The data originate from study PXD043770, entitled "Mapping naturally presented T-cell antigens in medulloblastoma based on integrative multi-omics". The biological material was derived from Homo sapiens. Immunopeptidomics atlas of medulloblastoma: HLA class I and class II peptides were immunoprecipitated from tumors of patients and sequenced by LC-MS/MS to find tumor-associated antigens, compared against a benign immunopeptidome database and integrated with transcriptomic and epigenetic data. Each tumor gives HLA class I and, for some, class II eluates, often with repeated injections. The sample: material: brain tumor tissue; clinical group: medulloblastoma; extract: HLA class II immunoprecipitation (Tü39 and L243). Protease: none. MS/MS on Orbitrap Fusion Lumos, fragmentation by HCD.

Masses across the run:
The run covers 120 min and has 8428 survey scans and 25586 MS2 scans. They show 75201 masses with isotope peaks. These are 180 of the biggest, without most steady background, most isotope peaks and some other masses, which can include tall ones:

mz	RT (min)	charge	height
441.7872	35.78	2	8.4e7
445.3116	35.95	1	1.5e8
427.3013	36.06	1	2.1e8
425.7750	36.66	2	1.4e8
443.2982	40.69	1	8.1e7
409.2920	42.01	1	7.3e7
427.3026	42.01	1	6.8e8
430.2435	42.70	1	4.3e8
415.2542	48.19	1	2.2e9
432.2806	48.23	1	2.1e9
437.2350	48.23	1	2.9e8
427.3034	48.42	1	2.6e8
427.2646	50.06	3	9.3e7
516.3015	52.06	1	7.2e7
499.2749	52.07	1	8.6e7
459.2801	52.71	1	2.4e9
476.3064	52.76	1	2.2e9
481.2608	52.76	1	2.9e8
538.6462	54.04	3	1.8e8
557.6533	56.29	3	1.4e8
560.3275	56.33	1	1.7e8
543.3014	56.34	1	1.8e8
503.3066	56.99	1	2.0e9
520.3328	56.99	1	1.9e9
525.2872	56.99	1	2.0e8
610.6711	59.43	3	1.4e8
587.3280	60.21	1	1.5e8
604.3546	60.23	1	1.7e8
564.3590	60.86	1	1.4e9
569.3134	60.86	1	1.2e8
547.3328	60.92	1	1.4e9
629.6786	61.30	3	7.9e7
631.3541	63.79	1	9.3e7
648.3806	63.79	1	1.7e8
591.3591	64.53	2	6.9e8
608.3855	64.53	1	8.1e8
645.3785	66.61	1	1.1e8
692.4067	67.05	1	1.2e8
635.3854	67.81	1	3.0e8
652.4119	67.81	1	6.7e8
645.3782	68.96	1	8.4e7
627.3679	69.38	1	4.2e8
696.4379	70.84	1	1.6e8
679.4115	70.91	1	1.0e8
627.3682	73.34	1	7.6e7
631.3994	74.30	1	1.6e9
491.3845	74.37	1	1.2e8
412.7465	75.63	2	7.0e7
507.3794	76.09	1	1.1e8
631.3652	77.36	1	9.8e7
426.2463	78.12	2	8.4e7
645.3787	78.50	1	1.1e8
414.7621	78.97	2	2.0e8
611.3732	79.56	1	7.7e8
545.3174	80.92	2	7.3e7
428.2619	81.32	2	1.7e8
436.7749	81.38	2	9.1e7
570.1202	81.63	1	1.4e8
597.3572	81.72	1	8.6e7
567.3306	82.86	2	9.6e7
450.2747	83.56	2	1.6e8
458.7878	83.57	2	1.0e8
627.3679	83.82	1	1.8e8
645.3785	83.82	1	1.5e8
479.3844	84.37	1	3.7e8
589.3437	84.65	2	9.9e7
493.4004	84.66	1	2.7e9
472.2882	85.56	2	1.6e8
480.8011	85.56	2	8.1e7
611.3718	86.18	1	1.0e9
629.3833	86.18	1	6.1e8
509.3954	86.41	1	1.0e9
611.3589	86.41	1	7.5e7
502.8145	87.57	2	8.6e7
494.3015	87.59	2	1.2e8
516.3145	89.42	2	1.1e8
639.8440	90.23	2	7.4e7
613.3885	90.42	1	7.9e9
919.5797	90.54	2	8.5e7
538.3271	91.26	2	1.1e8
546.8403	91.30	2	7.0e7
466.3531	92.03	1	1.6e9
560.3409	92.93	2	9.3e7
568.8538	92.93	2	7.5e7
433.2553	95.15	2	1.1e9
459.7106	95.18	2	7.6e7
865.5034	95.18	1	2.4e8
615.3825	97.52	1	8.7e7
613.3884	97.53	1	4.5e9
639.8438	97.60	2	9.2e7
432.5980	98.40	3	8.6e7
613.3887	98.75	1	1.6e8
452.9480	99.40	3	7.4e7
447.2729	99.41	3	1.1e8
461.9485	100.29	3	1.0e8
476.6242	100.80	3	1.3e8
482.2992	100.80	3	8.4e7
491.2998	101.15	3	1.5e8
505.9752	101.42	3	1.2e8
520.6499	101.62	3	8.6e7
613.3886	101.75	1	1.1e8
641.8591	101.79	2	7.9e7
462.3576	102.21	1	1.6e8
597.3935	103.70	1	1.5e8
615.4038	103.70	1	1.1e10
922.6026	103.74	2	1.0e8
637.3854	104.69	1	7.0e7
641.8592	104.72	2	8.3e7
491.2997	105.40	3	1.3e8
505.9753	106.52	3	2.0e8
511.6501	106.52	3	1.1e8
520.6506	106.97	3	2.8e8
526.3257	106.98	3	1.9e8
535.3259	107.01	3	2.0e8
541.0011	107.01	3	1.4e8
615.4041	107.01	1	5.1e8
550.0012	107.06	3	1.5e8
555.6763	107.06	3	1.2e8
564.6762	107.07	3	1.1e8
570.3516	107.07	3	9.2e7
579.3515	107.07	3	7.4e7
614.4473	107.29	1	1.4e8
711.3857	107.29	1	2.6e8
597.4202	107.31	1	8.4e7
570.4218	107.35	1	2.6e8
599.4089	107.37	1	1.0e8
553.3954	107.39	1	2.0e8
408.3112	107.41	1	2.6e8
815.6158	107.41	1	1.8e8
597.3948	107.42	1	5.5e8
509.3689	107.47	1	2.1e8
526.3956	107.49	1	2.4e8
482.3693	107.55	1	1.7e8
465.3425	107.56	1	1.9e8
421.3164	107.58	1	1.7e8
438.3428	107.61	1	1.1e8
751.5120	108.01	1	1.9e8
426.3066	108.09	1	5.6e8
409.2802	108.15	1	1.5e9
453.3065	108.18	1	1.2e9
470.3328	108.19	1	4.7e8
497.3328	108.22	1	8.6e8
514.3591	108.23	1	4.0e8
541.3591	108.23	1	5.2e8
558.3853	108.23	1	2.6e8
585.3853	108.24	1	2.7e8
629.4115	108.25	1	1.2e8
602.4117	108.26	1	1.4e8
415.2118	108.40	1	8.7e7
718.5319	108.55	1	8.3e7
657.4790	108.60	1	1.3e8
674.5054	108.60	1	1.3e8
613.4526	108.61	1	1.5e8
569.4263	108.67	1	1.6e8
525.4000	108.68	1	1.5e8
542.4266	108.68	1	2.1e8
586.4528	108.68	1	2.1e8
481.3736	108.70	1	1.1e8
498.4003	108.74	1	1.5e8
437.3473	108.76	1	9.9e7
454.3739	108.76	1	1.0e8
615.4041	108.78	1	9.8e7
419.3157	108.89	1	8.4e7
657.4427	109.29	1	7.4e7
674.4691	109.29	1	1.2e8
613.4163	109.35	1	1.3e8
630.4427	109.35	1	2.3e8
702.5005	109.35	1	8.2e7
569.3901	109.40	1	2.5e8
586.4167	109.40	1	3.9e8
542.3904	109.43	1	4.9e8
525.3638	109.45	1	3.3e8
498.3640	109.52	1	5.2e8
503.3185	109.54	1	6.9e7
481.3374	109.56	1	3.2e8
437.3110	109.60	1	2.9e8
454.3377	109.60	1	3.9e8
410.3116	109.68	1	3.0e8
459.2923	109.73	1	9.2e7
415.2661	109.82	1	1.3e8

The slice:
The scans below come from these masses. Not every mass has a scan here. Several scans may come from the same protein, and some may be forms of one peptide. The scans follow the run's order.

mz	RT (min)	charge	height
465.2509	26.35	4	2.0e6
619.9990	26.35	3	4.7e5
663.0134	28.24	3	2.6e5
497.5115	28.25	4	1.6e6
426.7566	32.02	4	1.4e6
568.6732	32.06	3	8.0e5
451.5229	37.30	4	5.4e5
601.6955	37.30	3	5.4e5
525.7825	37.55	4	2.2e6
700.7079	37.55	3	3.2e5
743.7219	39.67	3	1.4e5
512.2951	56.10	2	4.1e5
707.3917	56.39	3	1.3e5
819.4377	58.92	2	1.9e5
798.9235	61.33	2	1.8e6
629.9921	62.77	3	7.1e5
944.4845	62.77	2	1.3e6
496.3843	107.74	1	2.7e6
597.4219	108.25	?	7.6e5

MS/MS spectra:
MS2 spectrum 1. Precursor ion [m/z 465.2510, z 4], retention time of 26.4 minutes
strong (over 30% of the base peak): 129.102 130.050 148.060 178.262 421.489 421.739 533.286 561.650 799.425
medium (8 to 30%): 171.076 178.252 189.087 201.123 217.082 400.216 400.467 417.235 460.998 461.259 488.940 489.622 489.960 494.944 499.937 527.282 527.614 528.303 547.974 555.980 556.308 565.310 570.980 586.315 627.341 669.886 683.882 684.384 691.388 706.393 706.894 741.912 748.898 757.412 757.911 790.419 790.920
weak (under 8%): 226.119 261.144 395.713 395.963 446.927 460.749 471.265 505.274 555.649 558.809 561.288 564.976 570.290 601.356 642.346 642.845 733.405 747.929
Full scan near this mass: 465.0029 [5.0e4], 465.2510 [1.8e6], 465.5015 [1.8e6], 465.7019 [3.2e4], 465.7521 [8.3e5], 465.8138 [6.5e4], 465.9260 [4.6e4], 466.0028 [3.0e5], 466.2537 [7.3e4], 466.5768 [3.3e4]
Assignment: TDKHFREKLQKADIE (99%)
Marked peaks: 148.060 -> y1 | 261.144 -> y2 | 757.412 -> y12^2+ | 505.274 -> y12^3+ | 547.974 -> y13^3+ | 586.315 -> y14^3+ | 217.082 -> b2 | 642.346 -> b10^2+ | 706.393 -> b11^2+ | 471.265 -> b11^3+ | 741.912 -> b12^2+ | 494.944 -> b12^3+ | 799.425 -> b13^2+ | 533.286 -> b13^3+ | 570.980 -> b14^3+ | 130.050 -> y1-H2O | 400.216 -> y7-NH3^2+ | 748.898 -> y12-NH3^2+ | 733.405 -> b12-NH3^2+ | 790.419 -> b13-H2O^2+ | 189.087 -> a2 | 460.749 -> parent-H2O^4+ | 460.998 -> parent-NH3^4+ | 642.845 -> b10^2+ M+1 | 706.894 -> b11^2+ M+1 | 757.911 -> y12^2+ M+1 | 790.920 -> b13-H2O^2+ M+1

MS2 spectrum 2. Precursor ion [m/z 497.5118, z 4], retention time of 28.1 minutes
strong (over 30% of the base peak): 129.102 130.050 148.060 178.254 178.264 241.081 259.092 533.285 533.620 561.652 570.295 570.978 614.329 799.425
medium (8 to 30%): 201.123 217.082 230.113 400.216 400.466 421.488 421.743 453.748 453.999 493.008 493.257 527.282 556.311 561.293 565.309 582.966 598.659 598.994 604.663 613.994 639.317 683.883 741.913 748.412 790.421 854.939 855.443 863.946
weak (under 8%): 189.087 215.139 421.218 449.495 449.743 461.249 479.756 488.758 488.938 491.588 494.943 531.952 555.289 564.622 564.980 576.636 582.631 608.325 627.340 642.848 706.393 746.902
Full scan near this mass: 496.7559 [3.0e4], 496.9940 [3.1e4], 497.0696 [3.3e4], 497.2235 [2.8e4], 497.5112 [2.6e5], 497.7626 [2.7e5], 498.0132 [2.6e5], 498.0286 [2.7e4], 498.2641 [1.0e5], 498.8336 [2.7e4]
Relative to scan 1, the neutral mass is about 129.04 Da heavier. The peaks in common include scan 1's b2, b11^2+, b12^2+, b12^3+, b13^2+, b13^3+, b14^3+ and y1.
Assignment: TDKHFREKLQKADIEE (90%)
Marked peaks: 148.060 -> y1 | 217.082 -> b2 | 706.393 -> b11^2+ | 741.913 -> b12^2+ | 494.943 -> b12^3+ | 799.425 -> b13^2+ | 533.285 -> b13^3+ | 570.978 -> b14^3+ | 613.994 -> b15^3+ | 130.050 -> y1-H2O | 259.092 -> y2-H2O | 790.421 -> b13-H2O^2+ | 189.087 -> a2 | 493.008 -> parent-H2O^4+ | 493.257 -> parent-NH3^4+ | 533.620 -> b13^3+ M+1 | 614.329 -> b15^3+ M+1

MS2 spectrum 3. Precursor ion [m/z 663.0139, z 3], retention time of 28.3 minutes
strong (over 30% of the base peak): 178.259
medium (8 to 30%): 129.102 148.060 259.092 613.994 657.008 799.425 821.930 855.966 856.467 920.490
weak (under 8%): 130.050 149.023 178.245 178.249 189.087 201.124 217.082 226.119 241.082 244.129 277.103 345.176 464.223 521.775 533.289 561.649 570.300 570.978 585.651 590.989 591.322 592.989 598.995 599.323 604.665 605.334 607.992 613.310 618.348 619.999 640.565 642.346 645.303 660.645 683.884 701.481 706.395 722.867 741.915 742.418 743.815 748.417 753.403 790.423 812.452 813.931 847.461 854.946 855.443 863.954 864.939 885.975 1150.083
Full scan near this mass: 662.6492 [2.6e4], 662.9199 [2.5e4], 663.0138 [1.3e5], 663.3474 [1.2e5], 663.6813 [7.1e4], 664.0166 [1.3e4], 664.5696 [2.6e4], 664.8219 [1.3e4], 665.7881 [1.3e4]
The same neutral mass as scan 2, in a different charge state and at about the same time. Shared peaks include that scan's b2, b11^2+, b12^2+, b13^2+ and y1.
Assignment: TDKHFREKLQKADIEE (99%)
Marked peaks: 148.060 -> y1 | 277.103 -> y2 | 753.403 -> y12^2+ | 821.930 -> y13^2+ | 885.975 -> y14^2+ | 590.989 -> y14^3+ | 217.082 -> b2 | 345.176 -> b3 | 521.775 -> b8^2+ | 642.346 -> b10^2+ | 706.395 -> b11^2+ | 741.915 -> b12^2+ | 799.425 -> b13^2+ | 855.966 -> b14^2+ | 920.490 -> b15^2+ | 130.050 -> y1-H2O | 259.092 -> y2-H2O | 464.223 -> b4-H2O | 790.423 -> b13-H2O^2+ | 847.461 -> b14-NH3^2+ | 189.087 -> a2 | 657.008 -> parent-H2O^3+ | 591.322 -> y14^3+ M+1 | 856.467 -> b14^2+ M+1

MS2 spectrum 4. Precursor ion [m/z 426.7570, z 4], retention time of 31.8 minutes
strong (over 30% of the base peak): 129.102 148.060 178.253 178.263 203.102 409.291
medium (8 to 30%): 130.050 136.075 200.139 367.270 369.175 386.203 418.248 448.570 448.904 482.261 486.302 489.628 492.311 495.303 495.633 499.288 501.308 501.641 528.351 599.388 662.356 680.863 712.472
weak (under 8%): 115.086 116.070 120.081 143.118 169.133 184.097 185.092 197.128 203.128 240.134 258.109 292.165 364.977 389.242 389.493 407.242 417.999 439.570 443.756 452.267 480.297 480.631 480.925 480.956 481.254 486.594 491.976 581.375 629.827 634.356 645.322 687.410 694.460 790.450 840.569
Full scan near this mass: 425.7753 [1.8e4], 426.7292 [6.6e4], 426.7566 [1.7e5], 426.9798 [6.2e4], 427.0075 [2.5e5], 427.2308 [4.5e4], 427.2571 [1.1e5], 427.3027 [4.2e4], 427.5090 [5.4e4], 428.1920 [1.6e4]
Assignment: KEQIYKLAKKGLTPS (90%)
Marked peaks: 203.102 -> y2 | 386.203 -> b3 | 499.288 -> b4 | 662.356 -> b5 | 790.450 -> b6 | 452.267 -> b7^2+ | 501.308 -> b13^3+ | 185.092 -> y2-H2O | 240.134 -> b2-H2O | 369.175 -> b3-NH3 | 482.261 -> b4-NH3 | 645.322 -> b5-NH3 | 443.756 -> b7-NH3^2+ | 634.356 -> a5 | 136.075 -> imm(Y) | 501.641 -> b13^3+ M+1

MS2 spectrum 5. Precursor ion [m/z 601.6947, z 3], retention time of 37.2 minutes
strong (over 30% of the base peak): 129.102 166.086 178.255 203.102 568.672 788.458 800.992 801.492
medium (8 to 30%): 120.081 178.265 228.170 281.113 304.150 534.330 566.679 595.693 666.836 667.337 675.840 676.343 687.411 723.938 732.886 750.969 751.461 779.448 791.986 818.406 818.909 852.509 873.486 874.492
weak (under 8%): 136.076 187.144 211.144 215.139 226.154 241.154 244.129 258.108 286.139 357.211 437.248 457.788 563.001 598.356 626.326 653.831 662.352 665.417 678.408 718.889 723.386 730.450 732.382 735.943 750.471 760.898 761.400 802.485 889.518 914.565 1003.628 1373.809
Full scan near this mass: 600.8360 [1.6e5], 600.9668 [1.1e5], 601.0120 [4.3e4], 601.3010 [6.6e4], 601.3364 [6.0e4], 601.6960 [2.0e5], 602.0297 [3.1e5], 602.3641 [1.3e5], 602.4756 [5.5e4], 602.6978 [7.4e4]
Compared with scan 4, the neutral mass is about 99.06 Da heavier. Shared peaks include that scan's y2. Moved by the same mass: scan 4's b4 to 598.356 (b5 here), b6 to 889.518 (b7 here).
Assignment: VKEQIYKLAKKGLTPS (99%)
Marked peaks: 203.102 -> y2 | 304.150 -> y3 | 730.450 -> y7 | 801.492 -> y8 | 914.565 -> y9 | 457.788 -> y9^2+ | 723.938 -> y13^2+ | 788.458 -> y14^2+ | 852.509 -> y15^2+ | 568.672 -> y15^3+ | 228.170 -> b2 | 357.211 -> b3 | 598.356 -> b5 | 889.518 -> b7 | 665.417 -> b11^2+ | 750.471 -> b13^2+ | 800.992 -> b14^2+ | 286.139 -> y3-H2O | 779.448 -> y14-H2O^2+ | 211.144 -> b2-NH3 | 791.986 -> b14-H2O^2+ | 595.693 -> parent-H2O^3+ | 187.144 -> internal LT-CO | 215.139 -> internal LT | 258.108 -> internal EQ | 136.076 -> imm(Y) | 750.969 -> b13^2+ M+1

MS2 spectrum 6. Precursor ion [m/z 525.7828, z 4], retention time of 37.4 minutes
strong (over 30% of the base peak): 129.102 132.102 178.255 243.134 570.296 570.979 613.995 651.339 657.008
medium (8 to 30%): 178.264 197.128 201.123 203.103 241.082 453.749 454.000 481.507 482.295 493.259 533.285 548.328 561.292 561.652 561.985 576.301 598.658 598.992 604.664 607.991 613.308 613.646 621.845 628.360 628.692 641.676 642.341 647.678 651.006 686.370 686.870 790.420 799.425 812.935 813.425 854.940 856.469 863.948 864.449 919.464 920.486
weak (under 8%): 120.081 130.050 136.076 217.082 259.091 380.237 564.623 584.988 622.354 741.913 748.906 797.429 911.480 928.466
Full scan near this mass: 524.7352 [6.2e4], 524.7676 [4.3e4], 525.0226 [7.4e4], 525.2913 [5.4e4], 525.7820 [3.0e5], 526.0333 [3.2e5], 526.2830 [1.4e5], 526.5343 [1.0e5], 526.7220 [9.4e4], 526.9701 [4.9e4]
Relative to scan 3, this peptide measures about 113.08 Da heavier. The peaks in common include that scan's b2, b10^2+, b12^2+, b13^2+ and b15^2+.
Assignment: TDKHFREKLQKADIEEI (90%)
Marked peaks: 132.102 -> y1 | 217.082 -> b2 | 642.341 -> b10^2+ | 741.913 -> b12^2+ | 799.425 -> b13^2+ | 533.285 -> b13^3+ | 570.979 -> b14^3+ | 920.486 -> b15^2+ | 613.995 -> b15^3+ | 657.008 -> b16^3+ | 243.134 -> y2-H2O | 928.466 -> y8-NH3 | 790.420 -> b13-H2O^2+ | 911.480 -> b15-H2O^2+ | 120.081 -> imm(F)

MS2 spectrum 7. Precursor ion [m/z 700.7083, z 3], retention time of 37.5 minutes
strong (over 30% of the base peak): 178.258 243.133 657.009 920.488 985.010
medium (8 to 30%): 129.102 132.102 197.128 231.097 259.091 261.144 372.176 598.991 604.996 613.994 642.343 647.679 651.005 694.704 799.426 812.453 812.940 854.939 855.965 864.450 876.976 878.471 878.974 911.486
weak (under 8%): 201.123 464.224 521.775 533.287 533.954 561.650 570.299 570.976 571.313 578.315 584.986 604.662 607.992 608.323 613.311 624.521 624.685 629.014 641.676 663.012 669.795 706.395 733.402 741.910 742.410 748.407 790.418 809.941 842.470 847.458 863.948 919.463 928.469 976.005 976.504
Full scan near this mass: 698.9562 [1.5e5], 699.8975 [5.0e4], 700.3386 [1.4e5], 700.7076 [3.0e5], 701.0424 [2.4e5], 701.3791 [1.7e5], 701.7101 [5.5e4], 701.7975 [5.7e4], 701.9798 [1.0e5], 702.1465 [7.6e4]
Same neutral mass as scan 6, in a different charge state and at about the same time. Shared peaks include that scan's b10^2+, b12^2+, b13^2+, b15^2+ and y1.
Assignment: TDKHFREKLQKADIEEI (99%)
Marked peaks: 132.102 -> y1 | 261.144 -> y2 | 809.941 -> y13^2+ | 878.471 -> y14^2+ | 521.775 -> b8^2+ | 578.315 -> b9^2+ | 642.343 -> b10^2+ | 706.395 -> b11^2+ | 741.910 -> b12^2+ | 799.426 -> b13^2+ | 855.965 -> b14^2+ | 920.488 -> b15^2+ | 985.010 -> b16^2+ | 243.133 -> y2-H2O | 372.176 -> y3-H2O | 928.469 -> y8-NH3 | 464.224 -> b4-H2O | 733.402 -> b12-NH3^2+ | 790.418 -> b13-H2O^2+ | 847.458 -> b14-NH3^2+ | 911.486 -> b15-H2O^2+ | 976.005 -> b16-H2O^2+ | 976.504 -> b16-NH3^2+ | 694.704 -> parent-H2O^3+ | 231.097 -> internal EE-CO | 259.091 -> internal EE | 742.410 -> b12^2+ M+1 | 878.974 -> y14^2+ M+1

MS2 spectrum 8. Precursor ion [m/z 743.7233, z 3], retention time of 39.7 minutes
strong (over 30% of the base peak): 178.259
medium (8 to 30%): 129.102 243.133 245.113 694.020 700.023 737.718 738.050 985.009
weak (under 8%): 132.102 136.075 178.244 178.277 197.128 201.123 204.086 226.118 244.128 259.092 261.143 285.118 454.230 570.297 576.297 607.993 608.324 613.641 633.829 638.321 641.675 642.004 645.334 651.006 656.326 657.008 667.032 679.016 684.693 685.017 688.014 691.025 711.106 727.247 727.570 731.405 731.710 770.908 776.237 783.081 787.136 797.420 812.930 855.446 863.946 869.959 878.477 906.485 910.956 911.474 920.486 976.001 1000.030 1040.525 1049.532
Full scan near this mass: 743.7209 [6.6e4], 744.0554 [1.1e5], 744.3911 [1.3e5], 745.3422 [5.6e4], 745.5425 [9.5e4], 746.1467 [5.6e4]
Compared with scan 7, the neutral mass is about 129.04 Da heavier. The peaks in common include that scan's y1, y2 and y14^2+. Shifted by that mass, divided by the ion's charge: that scan's b11^2+ to 770.908 (b12^2+ here), b13^2+ to 863.946 (b14^2+ here), b14^2+ to 920.486 (b15^2+ here), b15^2+ to 985.009 (b16^2+ here), b16^2+ to 1049.532 (b17^2+ here).
Assignment: ETDKHFREKLQKADIEEI (90%)
Marked peaks: 132.102 -> y1 | 261.143 -> y2 | 878.477 -> y14^2+ | 1000.030 -> y16^2+ | 770.908 -> b12^2+ | 863.946 -> b14^2+ | 920.486 -> b15^2+ | 985.009 -> b16^2+ | 1049.532 -> b17^2+ | 243.133 -> y2-H2O | 869.959 -> y14-NH3^2+ | 633.829 -> b10-H2O^2+ | 797.420 -> b13-H2O^2+ | 911.474 -> b15-H2O^2+ | 976.001 -> b16-H2O^2+ | 1040.525 -> b17-H2O^2+ | 737.718 -> parent-H2O^3+ | 738.050 -> parent-NH3^3+

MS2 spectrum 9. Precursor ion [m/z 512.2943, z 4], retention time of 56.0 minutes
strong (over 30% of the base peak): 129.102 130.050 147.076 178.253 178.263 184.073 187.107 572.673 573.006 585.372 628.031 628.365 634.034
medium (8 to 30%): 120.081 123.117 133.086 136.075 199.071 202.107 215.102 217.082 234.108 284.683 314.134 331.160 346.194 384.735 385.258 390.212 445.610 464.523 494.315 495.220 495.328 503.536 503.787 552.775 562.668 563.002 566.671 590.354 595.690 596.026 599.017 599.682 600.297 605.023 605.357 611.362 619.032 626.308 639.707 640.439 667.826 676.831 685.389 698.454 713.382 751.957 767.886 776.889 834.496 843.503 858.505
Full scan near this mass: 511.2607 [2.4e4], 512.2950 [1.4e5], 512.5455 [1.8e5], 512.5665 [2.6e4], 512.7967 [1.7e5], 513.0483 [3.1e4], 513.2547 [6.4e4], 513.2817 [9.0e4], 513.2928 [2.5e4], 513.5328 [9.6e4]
Assignment: DVKEQIYKLAKKGLTPSQ (90%)
Marked peaks: 147.076 -> y1 | 234.108 -> y2 | 331.160 -> y3 | 858.505 -> y8 | 611.362 -> y16^3+ | 215.102 -> b2 | 600.297 -> b5 | 713.382 -> b6 | 572.673 -> b15^3+ | 605.023 -> b16^3+ | 634.034 -> b17^3+ | 130.050 -> y1-NH3 | 217.082 -> y2-NH3 | 314.134 -> y3-NH3 | 187.107 -> a2 | 685.389 -> a6 | 385.258 -> internal AKKG | 136.075 -> imm(Y) | 573.006 -> b15^3+ M+1 | 605.357 -> b16^3+ M+1

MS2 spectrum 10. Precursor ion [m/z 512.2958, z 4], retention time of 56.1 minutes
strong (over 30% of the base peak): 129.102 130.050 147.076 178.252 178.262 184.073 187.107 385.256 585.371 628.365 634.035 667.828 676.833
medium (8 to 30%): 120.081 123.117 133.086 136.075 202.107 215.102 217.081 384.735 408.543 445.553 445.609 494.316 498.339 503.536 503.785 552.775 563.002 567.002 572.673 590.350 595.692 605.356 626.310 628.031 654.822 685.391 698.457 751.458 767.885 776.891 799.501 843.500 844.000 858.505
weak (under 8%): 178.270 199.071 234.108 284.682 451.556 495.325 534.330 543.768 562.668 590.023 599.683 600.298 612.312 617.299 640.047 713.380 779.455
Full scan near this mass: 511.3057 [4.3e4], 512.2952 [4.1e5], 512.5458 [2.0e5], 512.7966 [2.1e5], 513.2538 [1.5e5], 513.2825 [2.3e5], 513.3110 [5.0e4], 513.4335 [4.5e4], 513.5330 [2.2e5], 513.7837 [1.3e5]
The same precursor as scan 9 and at about the same time. Shared peaks include that scan's b2, b5, b6, b15^3+, b17^3+, y1, y2 and y8.
Assignment: DVKEQIYKLAKKGLTPSQ (90%)
Marked peaks: 147.076 -> y1 | 234.108 -> y2 | 858.505 -> y8 | 215.102 -> b2 | 600.298 -> b5 | 713.380 -> b6 | 572.673 -> b15^3+ | 634.035 -> b17^3+ | 130.050 -> y1-NH3 | 217.081 -> y2-NH3 | 779.455 -> y14-NH3^2+ | 187.107 -> a2 | 685.391 -> a6 | 136.075 -> imm(Y)
Apparently also in the isolation window: TTKDTYRHTFTLSLPRL (4+), giving 385.256 -> y3 | 498.339 -> y4 | 585.371 -> y5 | 698.457 -> y6 | 799.501 -> y7

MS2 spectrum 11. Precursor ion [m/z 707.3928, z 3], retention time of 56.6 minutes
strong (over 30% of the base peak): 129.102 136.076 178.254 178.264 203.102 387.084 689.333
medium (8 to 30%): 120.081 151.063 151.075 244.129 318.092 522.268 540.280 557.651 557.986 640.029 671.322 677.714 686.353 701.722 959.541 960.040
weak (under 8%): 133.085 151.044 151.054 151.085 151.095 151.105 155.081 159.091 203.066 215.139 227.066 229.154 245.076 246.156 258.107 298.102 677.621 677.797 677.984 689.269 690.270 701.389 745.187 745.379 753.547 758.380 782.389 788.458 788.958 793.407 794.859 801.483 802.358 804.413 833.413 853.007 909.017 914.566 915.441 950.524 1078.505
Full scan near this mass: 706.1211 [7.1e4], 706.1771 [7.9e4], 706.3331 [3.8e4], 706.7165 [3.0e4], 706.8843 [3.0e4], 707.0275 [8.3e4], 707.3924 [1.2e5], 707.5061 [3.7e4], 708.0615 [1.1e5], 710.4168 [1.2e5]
Compared with scan 5, this peptide measures about 317.09 Da heavier. Recurring here: that scan's y2, y8, y9 and y14^2+. Shifted by that mass, divided by the ion's charge: that scan's b5 to 915.441 (b8 here), b13^2+ to 909.017 (b16^2+ here), b14^2+ to 959.541 (b17^2+ here).
Assignment: SDDVKEQIYKLAKKGLTPS (99%)
Marked peaks: 203.102 -> y2 | 801.483 -> y8 | 914.566 -> y9 | 788.458 -> y14^2+ | 203.066 -> b2 | 318.092 -> b3 | 802.358 -> b7 | 915.441 -> b8 | 1078.505 -> b9 | 909.017 -> b16^2+ | 959.541 -> b17^2+ | 950.524 -> b17-H2O^2+ | 701.389 -> parent-H2O^3+ | 701.722 -> parent-NH3^3+ | 136.076 -> imm(Y) | 788.958 -> y14^2+ M+1 | 960.040 -> b17^2+ M+1

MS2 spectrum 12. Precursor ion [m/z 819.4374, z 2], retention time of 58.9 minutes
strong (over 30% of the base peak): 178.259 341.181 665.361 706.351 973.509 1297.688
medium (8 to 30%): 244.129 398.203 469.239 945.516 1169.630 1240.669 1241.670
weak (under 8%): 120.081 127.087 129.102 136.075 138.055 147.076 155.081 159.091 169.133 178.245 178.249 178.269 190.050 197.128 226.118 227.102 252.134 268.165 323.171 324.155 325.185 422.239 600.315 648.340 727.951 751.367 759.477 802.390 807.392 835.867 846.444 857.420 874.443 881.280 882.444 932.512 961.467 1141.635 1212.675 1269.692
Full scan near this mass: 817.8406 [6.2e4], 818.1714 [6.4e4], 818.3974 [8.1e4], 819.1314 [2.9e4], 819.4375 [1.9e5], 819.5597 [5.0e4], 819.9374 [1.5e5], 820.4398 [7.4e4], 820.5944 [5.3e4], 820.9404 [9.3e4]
Assignment: SIRSFDPAVPVAGPPQ (99%)
Marked peaks: 147.076 -> y1 | 244.129 -> y2 | 341.181 -> y3 | 398.203 -> y4 | 469.239 -> y5 | 665.361 -> y7 | 932.512 -> y10 | 706.351 -> b6 | 874.443 -> b8 | 973.509 -> b9 | 1169.630 -> b11 | 1240.669 -> b12 | 1297.688 -> b13 | 226.118 -> y2-H2O | 227.102 -> y2-NH3 | 323.171 -> y3-H2O | 324.155 -> y3-NH3 | 648.340 -> y7-NH3 | 857.420 -> b8-NH3 | 846.444 -> a8 | 945.516 -> a9 | 1141.635 -> a11 | 1212.675 -> a12 | 1269.692 -> a13 | 127.087 -> internal GP-CO | 155.081 -> internal GP | 169.133 -> internal VP-CO | 197.128 -> internal VP | 252.134 -> internal GPP | 268.165 -> internal PAV | 325.185 -> internal PVAG | 422.239 -> internal PVAGP | 120.081 -> imm(F) | 1241.670 -> b12 M+1

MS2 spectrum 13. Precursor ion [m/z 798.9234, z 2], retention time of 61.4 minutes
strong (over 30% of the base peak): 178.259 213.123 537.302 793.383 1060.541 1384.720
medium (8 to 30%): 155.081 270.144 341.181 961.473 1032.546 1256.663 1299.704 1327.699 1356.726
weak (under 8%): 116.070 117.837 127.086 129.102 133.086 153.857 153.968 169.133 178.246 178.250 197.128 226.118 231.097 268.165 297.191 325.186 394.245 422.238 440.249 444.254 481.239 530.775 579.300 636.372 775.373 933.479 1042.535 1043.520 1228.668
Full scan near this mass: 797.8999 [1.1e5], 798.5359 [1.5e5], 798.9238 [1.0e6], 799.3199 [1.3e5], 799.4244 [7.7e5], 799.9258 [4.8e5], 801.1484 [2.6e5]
Assignment: SSIRSFDPAVPVAGPP (99%)
Marked peaks: 116.070 -> y1 | 213.123 -> y2 | 270.144 -> y3 | 341.181 -> y4 | 440.249 -> y5 | 537.302 -> y6 | 636.372 -> y7 | 444.254 -> b4 | 793.383 -> b7 | 961.473 -> b9 | 481.239 -> b9^2+ | 1060.541 -> b10 | 530.775 -> b10^2+ | 579.300 -> b11^2+ | 1256.663 -> b12 | 1327.699 -> b13 | 1384.720 -> b14 | 775.373 -> b7-H2O | 1042.535 -> b10-H2O | 1043.520 -> b10-NH3 | 933.479 -> a9 | 1032.546 -> a10 | 1228.668 -> a12 | 1299.704 -> a13 | 1356.726 -> a14 | 127.086 -> internal GP-CO | 155.081 -> internal GP | 169.133 -> internal VP-CO | 197.128 -> internal VP | 226.118 -> internal AGP | 268.165 -> internal PAV | 325.186 -> internal PVAG | 422.238 -> internal PVAGP

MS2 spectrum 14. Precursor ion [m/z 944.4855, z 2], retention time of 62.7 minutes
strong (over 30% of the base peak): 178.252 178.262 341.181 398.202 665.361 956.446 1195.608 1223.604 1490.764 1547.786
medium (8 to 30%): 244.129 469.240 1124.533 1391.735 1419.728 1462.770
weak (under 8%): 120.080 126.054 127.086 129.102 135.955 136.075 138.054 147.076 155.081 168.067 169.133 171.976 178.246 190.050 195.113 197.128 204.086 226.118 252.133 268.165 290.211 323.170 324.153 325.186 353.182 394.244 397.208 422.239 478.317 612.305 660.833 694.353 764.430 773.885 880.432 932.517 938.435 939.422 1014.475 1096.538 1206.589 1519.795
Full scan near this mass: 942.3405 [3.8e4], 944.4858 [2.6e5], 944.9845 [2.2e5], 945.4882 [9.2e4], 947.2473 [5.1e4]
Relative to scan 12, this peptide measures about 250.10 Da heavier. Recurring here: that scan's y1, y2, y3, y4, y5, y7 and y10. Moved by the same mass: scan 12's b6 to 956.446 (b8 here), b8 to 1124.533 (b10 here), b9 to 1223.604 (b11 here), b11 to 1419.728 (b13 here), b12 to 1490.764 (b14 here).
Assignment: YSSIRSFDPAVPVAGPPQ (98%)
Marked peaks: 147.076 -> y1 | 244.129 -> y2 | 341.181 -> y3 | 398.202 -> y4 | 469.240 -> y5 | 665.361 -> y7 | 764.430 -> y8 | 932.517 -> y10 | 694.353 -> b6 | 956.446 -> b8 | 1124.533 -> b10 | 1223.604 -> b11 | 612.305 -> b11^2+ | 660.833 -> b12^2+ | 1419.728 -> b13 | 1490.764 -> b14 | 1547.786 -> b15 | 226.118 -> y2-H2O | 323.170 -> y3-H2O | 324.153 -> y3-NH3 | 938.435 -> b8-H2O | 939.422 -> b8-NH3 | 1096.538 -> a10 | 1195.608 -> a11 | 1391.735 -> a13 | 1462.770 -> a14 | 1519.795 -> a15 | 127.086 -> internal GP-CO | 155.081 -> internal GP | 169.133 -> internal VP-CO | 195.113 -> internal PP | 197.128 -> internal VP | 252.133 -> internal GPP | 268.165 -> internal PAV | 325.186 -> internal PVAG | 422.239 -> internal PVAGP | 120.080 -> imm(F) | 136.075 -> imm(Y)

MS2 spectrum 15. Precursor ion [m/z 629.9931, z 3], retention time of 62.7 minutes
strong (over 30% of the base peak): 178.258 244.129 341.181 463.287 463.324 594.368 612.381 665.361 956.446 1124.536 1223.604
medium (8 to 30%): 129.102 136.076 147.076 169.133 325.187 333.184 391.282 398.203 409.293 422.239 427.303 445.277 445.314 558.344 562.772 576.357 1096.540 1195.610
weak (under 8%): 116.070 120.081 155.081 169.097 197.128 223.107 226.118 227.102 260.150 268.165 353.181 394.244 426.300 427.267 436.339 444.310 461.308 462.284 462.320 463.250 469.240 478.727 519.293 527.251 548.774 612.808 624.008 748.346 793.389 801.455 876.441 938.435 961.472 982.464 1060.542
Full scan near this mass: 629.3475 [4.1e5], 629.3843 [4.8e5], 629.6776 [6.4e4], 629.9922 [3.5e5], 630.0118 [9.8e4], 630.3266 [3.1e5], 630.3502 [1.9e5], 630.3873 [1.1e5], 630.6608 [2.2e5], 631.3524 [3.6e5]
Same neutral mass as scan 14, at another charge and at about the same time. Shared peaks include that scan's b10, b11, y1, y2, y3, y4, y5 and y7.
Assignment: YSSIRSFDPAVPVAGPPQ (99%)
Marked peaks: 147.076 -> y1 | 244.129 -> y2 | 341.181 -> y3 | 398.203 -> y4 | 469.240 -> y5 | 665.361 -> y7 | 956.446 -> b8 | 478.727 -> b8^2+ | 527.251 -> b9^2+ | 1124.536 -> b10 | 562.772 -> b10^2+ | 1223.604 -> b11 | 226.118 -> y2-H2O | 227.102 -> y2-NH3 | 938.435 -> b8-H2O | 223.107 -> a2 | 1096.540 -> a10 | 1195.610 -> a11 | 268.165 -> internal PAV | 325.187 -> internal PVAG | 422.239 -> internal PVAGP | 519.293 -> internal PVAGPP | 120.081 -> imm(F) | 136.076 -> imm(Y)

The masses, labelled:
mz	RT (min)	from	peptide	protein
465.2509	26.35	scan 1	TDKHFREKLQKADIE	NUCB2
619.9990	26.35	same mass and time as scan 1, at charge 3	TDKHFREKLQKADIE	NUCB2
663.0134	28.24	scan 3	TDKHFREKLQKADIEE	NUCB2
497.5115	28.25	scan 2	TDKHFREKLQKADIEE	NUCB2
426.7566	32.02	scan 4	KEQIYKLAKKGLTPS	RPS13
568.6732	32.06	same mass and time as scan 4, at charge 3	KEQIYKLAKKGLTPS	RPS13
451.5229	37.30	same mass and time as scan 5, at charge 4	VKEQIYKLAKKGLTPS	RPS13
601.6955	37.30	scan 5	VKEQIYKLAKKGLTPS	RPS13
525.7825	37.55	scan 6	TDKHFREKLQKADIEEI	NUCB2
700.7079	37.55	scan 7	TDKHFREKLQKADIEEI	NUCB2
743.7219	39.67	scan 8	ETDKHFREKLQKADIEEI	NUCB2
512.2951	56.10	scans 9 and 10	DVKEQIYKLAKKGLTPSQ	RPS13
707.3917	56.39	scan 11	SDDVKEQIYKLAKKGLTPS	RPS13
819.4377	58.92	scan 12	SIRSFDPAVPVAGPPQ	PTPRK
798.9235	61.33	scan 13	SSIRSFDPAVPVAGPP	PTPRK
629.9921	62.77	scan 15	YSSIRSFDPAVPVAGPPQ	PTPRK
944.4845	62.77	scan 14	YSSIRSFDPAVPVAGPPQ	PTPRK
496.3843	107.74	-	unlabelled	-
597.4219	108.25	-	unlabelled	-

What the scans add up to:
- Scans 1, 2, 3, 6, 7 and 8: 4 peptides of Nucleobindin-2 (NUCB2, P80303). These scans cover residues 66-83 of its 420 residues.
- Scans 4, 5, 9, 10 and 11: 4 peptides of Small ribosomal subunit protein uS15 (RPS13, P62277). These scans cover residues 30-49 of its 151 residues.
- Scans 12, 13, 14 and 15: 3 peptides of Receptor-type tyrosine-protein phosphatase kappa (PTPRK, Q15262). These scans cover residues 528-545 of its 1439 residues.